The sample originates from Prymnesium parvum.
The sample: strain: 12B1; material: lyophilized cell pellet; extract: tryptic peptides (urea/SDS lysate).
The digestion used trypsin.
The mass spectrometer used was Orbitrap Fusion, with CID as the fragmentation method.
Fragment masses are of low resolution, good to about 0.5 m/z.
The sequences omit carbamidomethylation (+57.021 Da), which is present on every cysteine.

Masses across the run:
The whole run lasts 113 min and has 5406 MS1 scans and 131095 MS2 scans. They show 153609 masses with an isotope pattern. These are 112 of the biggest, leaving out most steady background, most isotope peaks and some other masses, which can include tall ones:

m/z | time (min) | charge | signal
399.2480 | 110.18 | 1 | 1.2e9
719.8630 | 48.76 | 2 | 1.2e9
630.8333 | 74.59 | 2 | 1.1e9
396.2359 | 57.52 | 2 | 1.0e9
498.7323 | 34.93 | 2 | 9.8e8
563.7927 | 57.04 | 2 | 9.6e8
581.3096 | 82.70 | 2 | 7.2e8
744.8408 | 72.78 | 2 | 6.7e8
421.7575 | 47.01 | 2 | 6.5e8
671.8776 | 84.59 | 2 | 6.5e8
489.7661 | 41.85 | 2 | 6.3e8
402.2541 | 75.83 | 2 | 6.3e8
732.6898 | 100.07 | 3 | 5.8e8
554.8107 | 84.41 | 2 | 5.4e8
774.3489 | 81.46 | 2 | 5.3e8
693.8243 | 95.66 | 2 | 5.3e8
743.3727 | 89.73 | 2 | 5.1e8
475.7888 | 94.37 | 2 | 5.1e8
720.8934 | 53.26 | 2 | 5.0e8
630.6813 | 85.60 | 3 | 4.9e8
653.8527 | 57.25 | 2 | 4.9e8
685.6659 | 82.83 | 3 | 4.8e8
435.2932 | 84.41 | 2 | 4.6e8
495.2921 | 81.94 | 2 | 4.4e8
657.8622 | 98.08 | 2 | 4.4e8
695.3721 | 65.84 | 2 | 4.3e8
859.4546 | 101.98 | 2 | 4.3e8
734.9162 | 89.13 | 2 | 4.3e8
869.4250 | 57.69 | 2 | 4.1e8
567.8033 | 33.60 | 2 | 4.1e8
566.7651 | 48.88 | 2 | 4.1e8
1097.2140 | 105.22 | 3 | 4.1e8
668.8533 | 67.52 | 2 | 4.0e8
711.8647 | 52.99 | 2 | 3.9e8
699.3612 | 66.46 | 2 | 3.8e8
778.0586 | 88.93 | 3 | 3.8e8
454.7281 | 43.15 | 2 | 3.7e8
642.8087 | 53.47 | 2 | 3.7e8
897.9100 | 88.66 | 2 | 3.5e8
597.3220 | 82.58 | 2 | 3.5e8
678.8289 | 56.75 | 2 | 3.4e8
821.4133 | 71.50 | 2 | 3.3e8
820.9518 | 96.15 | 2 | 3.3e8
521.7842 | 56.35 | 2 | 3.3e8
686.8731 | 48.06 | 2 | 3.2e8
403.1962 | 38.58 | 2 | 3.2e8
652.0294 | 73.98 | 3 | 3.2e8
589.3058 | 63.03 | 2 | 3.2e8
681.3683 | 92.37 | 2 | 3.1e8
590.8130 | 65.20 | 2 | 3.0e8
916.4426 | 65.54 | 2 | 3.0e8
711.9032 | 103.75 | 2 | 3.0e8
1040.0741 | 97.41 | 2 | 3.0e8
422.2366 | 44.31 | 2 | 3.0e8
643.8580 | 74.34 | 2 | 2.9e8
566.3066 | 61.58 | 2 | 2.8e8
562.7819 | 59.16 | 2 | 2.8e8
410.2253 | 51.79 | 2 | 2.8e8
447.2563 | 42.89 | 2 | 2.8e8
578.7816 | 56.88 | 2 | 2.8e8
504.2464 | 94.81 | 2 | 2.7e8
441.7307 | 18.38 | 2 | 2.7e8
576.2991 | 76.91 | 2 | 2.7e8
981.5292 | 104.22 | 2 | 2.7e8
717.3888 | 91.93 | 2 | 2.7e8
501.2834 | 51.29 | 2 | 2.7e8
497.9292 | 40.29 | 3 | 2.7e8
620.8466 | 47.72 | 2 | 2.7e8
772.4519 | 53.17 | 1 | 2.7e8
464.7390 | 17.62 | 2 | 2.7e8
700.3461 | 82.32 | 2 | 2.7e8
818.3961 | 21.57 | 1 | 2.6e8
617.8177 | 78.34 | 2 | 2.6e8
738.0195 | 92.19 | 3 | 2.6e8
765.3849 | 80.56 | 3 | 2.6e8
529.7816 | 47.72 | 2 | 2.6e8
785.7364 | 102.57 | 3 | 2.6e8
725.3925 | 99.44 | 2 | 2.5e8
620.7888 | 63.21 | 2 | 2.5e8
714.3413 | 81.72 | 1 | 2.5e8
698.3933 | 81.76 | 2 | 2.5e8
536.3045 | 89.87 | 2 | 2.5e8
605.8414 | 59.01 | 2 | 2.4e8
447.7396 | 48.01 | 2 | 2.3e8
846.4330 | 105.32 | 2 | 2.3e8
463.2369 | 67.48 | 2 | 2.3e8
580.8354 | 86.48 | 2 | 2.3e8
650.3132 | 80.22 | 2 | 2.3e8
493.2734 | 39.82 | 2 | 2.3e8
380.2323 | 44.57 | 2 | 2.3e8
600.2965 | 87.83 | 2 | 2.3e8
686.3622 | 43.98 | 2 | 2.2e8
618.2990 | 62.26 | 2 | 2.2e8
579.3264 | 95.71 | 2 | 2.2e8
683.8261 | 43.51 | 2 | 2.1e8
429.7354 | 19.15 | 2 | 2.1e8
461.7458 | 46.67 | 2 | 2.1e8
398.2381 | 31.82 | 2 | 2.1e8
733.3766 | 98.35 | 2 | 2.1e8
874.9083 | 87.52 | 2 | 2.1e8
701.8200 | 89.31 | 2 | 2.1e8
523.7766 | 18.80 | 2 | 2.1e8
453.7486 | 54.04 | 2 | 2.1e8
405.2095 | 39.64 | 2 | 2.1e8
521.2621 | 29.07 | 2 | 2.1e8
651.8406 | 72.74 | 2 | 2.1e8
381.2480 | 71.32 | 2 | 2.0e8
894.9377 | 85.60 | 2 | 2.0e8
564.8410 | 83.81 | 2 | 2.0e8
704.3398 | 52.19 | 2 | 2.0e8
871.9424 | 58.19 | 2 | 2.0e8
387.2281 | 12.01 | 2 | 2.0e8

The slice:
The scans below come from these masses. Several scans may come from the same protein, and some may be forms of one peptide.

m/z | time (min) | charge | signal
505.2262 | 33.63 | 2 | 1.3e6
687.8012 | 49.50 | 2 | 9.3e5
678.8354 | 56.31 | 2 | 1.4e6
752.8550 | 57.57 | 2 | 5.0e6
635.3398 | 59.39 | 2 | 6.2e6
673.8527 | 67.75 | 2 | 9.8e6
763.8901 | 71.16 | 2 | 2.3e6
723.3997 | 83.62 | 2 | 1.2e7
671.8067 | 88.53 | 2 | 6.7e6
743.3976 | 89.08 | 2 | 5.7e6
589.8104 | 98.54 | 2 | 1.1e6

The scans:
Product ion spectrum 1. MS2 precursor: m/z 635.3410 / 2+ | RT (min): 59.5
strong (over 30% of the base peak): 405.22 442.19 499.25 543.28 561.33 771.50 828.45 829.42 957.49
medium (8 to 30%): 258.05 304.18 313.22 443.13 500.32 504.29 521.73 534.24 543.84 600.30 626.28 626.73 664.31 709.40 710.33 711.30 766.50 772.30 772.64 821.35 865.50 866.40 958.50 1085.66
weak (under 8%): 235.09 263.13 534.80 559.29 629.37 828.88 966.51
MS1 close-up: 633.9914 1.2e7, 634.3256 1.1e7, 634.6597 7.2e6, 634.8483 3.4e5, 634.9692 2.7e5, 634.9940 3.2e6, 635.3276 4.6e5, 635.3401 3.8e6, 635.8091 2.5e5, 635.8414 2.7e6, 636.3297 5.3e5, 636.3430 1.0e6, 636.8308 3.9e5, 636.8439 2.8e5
Identified fragments:
  304.18 y2+
  405.22 y3+
  504.29 y4+
  561.33 y5+
  771.50 y7+
  828.45 y8+
  957.49 y9+
  1085.66 y10+
  600.30 y11++
  313.22 b3+
  442.19 b4+
  499.25 b5+
  709.40 b7+
  766.50 b8+
  865.50 b9+
  966.51 b10+
  534.24 y10-H2O++
  543.28 y10++ or y5-H2O+
  626.28 p-H2O++
  443.13 b4+ isotope
  500.32 b5+ isotope
  710.33 b7+ isotope
  866.40 b9+ isotope
  958.50 y9+ isotope
Proposed peptide: ALQEGPLGVTER, probability 99%
Protein: Uncharacterized protein (AB1Y20_003908, A0AB34J558)

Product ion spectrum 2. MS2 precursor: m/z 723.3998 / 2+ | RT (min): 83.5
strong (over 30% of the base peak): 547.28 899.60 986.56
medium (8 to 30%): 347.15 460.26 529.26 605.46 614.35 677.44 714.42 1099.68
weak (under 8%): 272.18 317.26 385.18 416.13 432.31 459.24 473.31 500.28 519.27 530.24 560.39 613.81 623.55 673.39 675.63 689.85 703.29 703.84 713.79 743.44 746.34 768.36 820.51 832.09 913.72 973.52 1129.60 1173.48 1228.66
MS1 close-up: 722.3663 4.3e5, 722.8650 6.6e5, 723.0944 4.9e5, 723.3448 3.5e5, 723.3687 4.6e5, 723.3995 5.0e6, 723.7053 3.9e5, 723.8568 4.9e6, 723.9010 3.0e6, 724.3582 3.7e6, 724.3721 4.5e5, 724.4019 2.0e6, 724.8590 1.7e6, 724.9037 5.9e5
Identified fragments:
  317.26 y3+
  473.31 y5+
  560.39 y6+
  673.39 y7+
  899.60 y9+
  986.56 y10+
  1099.68 y11+
  614.35 y12++
  347.15 b3+
  460.26 b4+
  547.28 b5+
  973.52 b9+
  1129.60 b11+
  1228.66 b12+
  605.46 y12-H2O++
  529.26 b5-H2O+
  432.31 a4+
  519.27 a5+
  714.42 p-H2O++
Proposed peptide: FAQLSPELSGVVAK, probability 99%
Protein: Uncharacterized protein (AB1Y20_003908, A0AB34J558)

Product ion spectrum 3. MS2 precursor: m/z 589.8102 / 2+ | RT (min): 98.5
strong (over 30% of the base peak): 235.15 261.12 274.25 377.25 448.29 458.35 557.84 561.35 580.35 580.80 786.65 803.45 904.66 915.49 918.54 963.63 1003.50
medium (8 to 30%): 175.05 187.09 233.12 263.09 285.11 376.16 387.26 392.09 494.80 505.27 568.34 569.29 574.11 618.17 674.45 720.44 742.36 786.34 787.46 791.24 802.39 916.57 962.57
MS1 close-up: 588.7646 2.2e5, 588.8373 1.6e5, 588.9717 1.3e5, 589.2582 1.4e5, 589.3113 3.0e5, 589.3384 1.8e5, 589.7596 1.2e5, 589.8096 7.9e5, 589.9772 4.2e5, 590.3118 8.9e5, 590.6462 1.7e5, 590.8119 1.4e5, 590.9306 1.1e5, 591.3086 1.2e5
Identified fragments:
  377.25 y3+
  448.29 y4+
  561.35 y5+
  674.45 y6+
  803.45 y7+
  918.54 y8+
  261.12 b2+
  376.16 b3+
  505.27 b4+
  618.17 b5+
  802.39 b7+
  915.49 b8-H2O+
  233.12 a2+
  580.80 p-H2O++
  916.57 b8-H2O+ isotope
Proposed peptide: M[Oxidation]LDEILAMVK, probability 99%
Protein: Uncharacterized protein (AB1Y20_003908, A0AB34J558)

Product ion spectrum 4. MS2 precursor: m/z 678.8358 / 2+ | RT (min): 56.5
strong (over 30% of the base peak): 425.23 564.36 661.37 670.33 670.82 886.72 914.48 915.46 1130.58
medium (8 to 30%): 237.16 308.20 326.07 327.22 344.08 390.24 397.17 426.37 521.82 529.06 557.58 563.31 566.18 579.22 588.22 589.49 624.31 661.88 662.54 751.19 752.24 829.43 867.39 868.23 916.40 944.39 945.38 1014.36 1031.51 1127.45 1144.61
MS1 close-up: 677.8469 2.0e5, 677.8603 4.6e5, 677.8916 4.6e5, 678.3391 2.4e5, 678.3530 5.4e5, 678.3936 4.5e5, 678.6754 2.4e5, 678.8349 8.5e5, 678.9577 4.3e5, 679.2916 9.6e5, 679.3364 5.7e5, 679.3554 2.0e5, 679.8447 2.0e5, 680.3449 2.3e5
Identified fragments: no assignments
Proposed peptide: unidentified

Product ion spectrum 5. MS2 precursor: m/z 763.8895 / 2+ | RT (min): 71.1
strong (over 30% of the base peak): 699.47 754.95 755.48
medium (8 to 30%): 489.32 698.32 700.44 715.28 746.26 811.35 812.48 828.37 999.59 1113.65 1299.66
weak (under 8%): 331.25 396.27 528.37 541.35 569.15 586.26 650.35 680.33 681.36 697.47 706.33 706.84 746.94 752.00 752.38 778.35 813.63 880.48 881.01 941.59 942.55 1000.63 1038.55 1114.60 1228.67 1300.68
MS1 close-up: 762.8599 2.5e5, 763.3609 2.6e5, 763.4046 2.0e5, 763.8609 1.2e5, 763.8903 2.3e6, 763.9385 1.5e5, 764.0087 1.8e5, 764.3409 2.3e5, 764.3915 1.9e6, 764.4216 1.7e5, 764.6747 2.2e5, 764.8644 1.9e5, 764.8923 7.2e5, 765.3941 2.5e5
Identified fragments:
  331.25 y3+
  489.32 y5+
  699.47 y7+
  812.48 y8+
  941.59 y9+
  1113.65 y11+
  1228.67 y12+
  1299.66 y13+
  650.35 y13++
  586.26 b6+
  715.28 b7+
  828.37 b8+
  681.36 y7-H2O+
  396.27 b4-H2O+
  569.15 b6-NH3+
  697.47 b7-H2O+
  698.32 b7-NH3+
  811.35 b8-NH3+
  754.95 p-H2O++
  700.44 y7+ isotope
  813.63 y8+ isotope
  942.55 y9+ isotope
  1114.60 y11+ isotope
  1300.68 y13+ isotope
Proposed peptide: QVADGDELPLGTGVR, probability 99%
Protein: hydroxyacylglutathione hydrolase (AB1Y20_017630, A0AB34JPI7)

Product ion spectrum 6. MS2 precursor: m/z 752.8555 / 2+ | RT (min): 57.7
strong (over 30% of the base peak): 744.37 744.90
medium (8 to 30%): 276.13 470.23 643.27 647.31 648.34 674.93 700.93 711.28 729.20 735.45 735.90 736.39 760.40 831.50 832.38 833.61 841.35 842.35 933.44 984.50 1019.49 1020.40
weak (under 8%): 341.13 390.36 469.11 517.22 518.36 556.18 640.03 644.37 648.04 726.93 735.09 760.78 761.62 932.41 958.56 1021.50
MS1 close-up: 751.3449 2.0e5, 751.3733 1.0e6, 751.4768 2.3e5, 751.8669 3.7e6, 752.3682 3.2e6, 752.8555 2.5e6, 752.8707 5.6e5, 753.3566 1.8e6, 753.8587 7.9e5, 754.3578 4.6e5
Identified fragments:
  276.13 y2+
  518.36 y4+
  647.31 y5+
  760.40 y6+
  831.50 y7+
  932.41 y8+
  1019.49 y9+
  341.13 b3-NH3+
  469.11 b4-NH3+
  556.18 b5-NH3+
  841.35 b8-NH3+
Proposed peptide: QNDQSTAIEEIEK, probability 99%
Protein: Uncharacterized protein (AB1Y20_003908, A0AB34J558)

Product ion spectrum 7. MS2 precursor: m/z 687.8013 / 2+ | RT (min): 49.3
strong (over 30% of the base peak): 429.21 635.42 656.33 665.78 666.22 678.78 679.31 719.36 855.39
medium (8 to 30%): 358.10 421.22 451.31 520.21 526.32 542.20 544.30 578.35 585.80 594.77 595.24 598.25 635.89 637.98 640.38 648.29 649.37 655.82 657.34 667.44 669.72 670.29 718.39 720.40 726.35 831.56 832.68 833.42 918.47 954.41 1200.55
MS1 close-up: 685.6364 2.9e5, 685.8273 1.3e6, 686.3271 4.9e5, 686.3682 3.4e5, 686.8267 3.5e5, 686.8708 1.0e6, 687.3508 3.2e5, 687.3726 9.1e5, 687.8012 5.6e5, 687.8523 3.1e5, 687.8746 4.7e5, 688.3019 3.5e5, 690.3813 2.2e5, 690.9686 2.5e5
Identified fragments:
  451.31 y3+
  598.25 y4+
  726.35 y5+
  855.39 y6+
  954.41 y7+
  594.77 y9++
  421.22 b4+
  520.21 b5+
  649.37 b6+
  1200.55 b10+
  678.78 p-H2O++
Proposed peptide: VSSM[Oxidation]VEQM[Oxidation]FER, probability 99%
Protein: Uncharacterized protein (AB1Y20_003908, A0AB34J558)

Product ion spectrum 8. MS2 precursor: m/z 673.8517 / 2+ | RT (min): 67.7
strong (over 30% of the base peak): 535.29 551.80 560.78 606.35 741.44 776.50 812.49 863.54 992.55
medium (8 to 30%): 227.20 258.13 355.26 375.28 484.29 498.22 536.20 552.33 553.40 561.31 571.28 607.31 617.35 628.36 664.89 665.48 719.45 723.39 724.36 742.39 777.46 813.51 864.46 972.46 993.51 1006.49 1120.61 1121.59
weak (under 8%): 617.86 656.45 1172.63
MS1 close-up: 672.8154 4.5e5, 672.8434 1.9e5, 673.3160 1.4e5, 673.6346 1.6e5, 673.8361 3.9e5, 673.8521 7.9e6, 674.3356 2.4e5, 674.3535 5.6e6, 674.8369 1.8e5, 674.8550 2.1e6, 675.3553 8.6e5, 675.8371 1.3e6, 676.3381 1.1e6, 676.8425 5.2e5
Identified fragments:
  375.28 y3+
  535.29 y4+
  606.35 y5+
  719.45 y6+
  776.50 y7+
  863.54 y8+
  992.55 y9+
  1120.61 y10+
  560.78 y10++
  617.35 y11++
  227.20 b2+
  355.26 b3+
  484.29 b4+
  571.28 b5+
  628.36 b6+
  741.44 b7+
  812.49 b8+
  972.46 b9+
  1172.63 b11+
  551.80 y10-H2O++
  723.39 b7-H2O+
  724.36 b7-NH3+
  664.89 p-H2O++
  536.20 y4+ isotope
  607.31 y5+ isotope
  742.39 b7+ isotope
  777.46 y7+ isotope
  813.51 b8+ isotope
  864.46 y8+ isotope
  993.51 y9+ isotope
  1121.59 y10+ isotope
Proposed peptide: ILQESGIACSLR, probability 99%
Protein: Uncharacterized protein (AB1Y20_003908, A0AB34J558)

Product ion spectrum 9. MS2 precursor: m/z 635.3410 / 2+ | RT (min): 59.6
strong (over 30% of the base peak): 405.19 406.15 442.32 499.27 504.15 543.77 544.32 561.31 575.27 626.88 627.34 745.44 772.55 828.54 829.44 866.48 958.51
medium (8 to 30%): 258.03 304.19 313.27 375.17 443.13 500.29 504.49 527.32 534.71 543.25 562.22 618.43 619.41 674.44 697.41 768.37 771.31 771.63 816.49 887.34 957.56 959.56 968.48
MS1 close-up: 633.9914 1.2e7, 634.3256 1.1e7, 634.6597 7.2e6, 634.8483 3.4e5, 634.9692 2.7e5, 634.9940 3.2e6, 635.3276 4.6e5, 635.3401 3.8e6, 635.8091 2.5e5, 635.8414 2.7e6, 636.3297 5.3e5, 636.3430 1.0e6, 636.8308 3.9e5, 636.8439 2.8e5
The same precursor as scan 1 and at about the same time. Shared peaks include that scan's b5+, y2+, y3+, y4+, y5+, y7+, y8+ and y9+.
Identified fragments:
  304.19 y2+
  405.19 y3+
  504.15 y4+
  561.31 y5+
  674.44 y6+
  771.31 y7+
  828.54 y8+
  957.56 y9+
  543.77 y10++
  313.27 b3+
  442.32 b4+
  499.27 b5+
  443.13 b4+ isotope
Proposed peptide: ALQEGPLGVTER, probability 99%
Protein: Uncharacterized protein (AB1Y20_003908, A0AB34J558)

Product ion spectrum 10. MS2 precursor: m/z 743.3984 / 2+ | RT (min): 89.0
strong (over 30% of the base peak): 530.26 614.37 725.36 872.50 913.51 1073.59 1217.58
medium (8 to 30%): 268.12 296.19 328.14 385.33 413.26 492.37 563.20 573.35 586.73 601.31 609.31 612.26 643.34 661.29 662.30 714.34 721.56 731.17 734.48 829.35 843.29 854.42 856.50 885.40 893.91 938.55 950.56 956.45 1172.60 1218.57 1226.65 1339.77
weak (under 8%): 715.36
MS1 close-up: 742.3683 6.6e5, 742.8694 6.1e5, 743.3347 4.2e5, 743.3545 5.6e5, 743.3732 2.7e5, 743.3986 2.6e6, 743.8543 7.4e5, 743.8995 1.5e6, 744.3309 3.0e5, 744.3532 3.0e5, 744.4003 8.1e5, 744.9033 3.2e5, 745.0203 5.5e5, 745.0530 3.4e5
Identified fragments:
  614.37 y5+
  856.50 y7+
  913.51 y8+
  1073.59 y9+
  1172.60 y10+
  643.34 y11++
  413.26 b4+
  573.35 b5+
  872.50 b8+
  1226.65 b11+
  1339.77 b12+
  296.19 b3-H2O+
  612.26 b6-H2O+
  725.36 b7-H2O+
  854.42 b8-H2O+
  385.33 a4+
  734.48 p-H2O++
Proposed peptide: LSLVCGLEPQEIK, probability 99%
Protein: Uncharacterized protein (AB1Y20_003908, A0AB34J558)

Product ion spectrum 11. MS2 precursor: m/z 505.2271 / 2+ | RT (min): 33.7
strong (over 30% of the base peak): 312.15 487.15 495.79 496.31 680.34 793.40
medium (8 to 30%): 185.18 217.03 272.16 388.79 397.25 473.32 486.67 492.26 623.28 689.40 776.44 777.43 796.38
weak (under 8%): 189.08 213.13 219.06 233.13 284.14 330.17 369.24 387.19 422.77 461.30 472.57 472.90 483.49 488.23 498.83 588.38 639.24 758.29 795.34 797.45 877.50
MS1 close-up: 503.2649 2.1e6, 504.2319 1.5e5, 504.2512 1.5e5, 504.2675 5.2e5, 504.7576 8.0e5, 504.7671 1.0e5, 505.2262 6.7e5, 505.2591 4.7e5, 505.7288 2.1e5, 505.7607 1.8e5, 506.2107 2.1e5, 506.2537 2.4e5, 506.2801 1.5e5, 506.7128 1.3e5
Identified fragments:
  492.26 y4+
  623.28 y5+
  680.34 y6+
  793.40 y7+
  397.25 y7++
  217.03 b2+
  330.17 b3+
  387.19 b4+
  776.44 b7+
  877.50 y8-NH3+
  369.24 b4-H2O+
  758.29 b7-H2O+
  189.08 a2+
  312.15 b3-H2O+ or y5++
  495.79 p-H2O++
  777.43 b7+ isotope
Proposed peptide: DTLGMEESK, probability 99%
Protein: Uncharacterized protein (AB1Y20_003908, A0AB34J558)

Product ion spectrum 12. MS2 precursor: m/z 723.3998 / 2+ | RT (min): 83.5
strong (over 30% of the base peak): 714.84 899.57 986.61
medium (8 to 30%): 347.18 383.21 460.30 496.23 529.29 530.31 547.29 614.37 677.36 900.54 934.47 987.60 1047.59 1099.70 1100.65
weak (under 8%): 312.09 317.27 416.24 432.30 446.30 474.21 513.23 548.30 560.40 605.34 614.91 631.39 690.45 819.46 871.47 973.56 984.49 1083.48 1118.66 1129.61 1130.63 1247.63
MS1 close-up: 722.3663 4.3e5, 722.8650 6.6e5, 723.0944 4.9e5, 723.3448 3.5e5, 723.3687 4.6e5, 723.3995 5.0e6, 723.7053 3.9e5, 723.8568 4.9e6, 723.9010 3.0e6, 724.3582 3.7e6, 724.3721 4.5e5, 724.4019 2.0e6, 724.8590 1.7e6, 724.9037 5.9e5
Same precursor as scan 2 and at about the same time. Shared peaks include that scan's b9+, b11+, y3+, y6+, y9+, y10+, y11+ and y12++.
Identified fragments:
  317.27 y3+
  416.24 y4+
  560.40 y6+
  899.57 y9+
  986.61 y10+
  1099.70 y11+
  614.37 y12++
  347.18 b3+
  460.30 b4+
  547.29 b5+
  973.56 b9+
  1129.61 b11+
  605.34 y12-H2O++
  529.29 b5-H2O+
  432.30 a4+
  714.84 p-H2O++
  548.30 b5+ isotope
  900.54 y9+ isotope
  987.60 y10+ isotope
  1100.65 y11+ isotope
Proposed peptide: FAQLSPELSGVVAK, probability 99%
Protein: Uncharacterized protein (AB1Y20_003908, A0AB34J558)

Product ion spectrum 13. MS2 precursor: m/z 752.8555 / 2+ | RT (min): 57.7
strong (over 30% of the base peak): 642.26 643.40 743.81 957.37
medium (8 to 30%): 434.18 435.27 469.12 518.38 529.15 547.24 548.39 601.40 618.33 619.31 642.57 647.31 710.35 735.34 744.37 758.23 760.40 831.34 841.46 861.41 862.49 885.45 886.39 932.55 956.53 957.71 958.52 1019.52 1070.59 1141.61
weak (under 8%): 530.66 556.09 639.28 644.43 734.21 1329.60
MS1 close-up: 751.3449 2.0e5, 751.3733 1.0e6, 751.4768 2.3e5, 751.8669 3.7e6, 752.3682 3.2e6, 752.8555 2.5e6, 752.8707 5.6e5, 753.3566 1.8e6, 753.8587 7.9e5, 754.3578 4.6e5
Same precursor as scan 6 and at about the same time. Shared peaks include scan 6's y4+, y5+, y6+, y7+, y8+ and y9+.
Identified fragments:
  518.38 y4+
  647.31 y5+
  760.40 y6+
  831.34 y7+
  932.55 y8+
  1019.52 y9+
  469.12 b4-NH3+
  556.09 b5-NH3+
  841.46 b8-NH3+
  743.81 p-H2O++
Proposed peptide: QNDQSTAIEEIEK, probability 99%
Protein: Uncharacterized protein (AB1Y20_003908, A0AB34J558)

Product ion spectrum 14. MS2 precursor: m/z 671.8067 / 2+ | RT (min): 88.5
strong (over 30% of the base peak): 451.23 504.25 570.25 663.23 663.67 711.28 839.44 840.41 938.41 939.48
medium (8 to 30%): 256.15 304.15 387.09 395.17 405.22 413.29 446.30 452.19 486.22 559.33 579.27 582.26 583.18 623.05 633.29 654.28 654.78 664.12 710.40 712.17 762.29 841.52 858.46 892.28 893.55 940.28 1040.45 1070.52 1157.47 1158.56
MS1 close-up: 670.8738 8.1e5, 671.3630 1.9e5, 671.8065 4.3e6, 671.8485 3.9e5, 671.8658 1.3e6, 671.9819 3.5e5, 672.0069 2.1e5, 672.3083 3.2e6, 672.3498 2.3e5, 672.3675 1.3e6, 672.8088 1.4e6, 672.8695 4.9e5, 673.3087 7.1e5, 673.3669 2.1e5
Identified fragments:
  304.15 y2+
  451.23 y3+
  582.26 y4+
  710.40 y5+
  839.44 y6+
  938.41 y7+
  405.22 b4+
  504.25 b5+
  633.29 b6+
  892.28 b8+
  256.15 b3-H2O+
  387.09 b4-H2O+
  486.22 b5-H2O+
  663.23 p-H2O++
  663.67 p-NH3++
  452.19 y3+ isotope
Proposed peptide: VSSMVEQMFER, probability 99%
Protein: Uncharacterized protein (AB1Y20_003908, A0AB34J558)

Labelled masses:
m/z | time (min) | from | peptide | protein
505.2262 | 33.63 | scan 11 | DTLGMEESK | Uncharacterized protein (A0AB34J558)
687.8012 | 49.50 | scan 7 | VSSM[Oxidation]VEQM[Oxidation]FER | Uncharacterized protein (A0AB34J558)
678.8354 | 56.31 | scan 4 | not assigned | -
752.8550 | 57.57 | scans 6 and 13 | QNDQSTAIEEIEK | Uncharacterized protein (A0AB34J558)
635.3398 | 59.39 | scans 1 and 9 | ALQEGPLGVTER | Uncharacterized protein (A0AB34J558)
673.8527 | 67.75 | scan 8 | ILQESGIACSLR | Uncharacterized protein (A0AB34J558)
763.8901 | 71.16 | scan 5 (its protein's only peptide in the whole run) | QVADGDELPLGTGVR | hydroxyacylglutathione hydrolase (A0AB34JPI7) (rests on one peptide)
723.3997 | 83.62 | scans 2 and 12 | FAQLSPELSGVVAK | Uncharacterized protein (A0AB34J558)
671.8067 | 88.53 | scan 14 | VSSMVEQMFER | Uncharacterized protein (A0AB34J558)
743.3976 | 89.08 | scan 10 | LSLVCGLEPQEIK | Uncharacterized protein (A0AB34J558)
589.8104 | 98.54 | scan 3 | M[Oxidation]LDEILAMVK | Uncharacterized protein (A0AB34J558)

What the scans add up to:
- Scans 1, 2, 3, 6, 7, 8, 9, 10, 11, 12, 13 and 14: 8 peptides of Uncharacterized protein (AB1Y20_003908, A0AB34J558). These scans cover residues 740-749, 756-767, 805-817, 835-846, 854-862, 875-885, 982-994 and 998-1011 of its 1054 residues.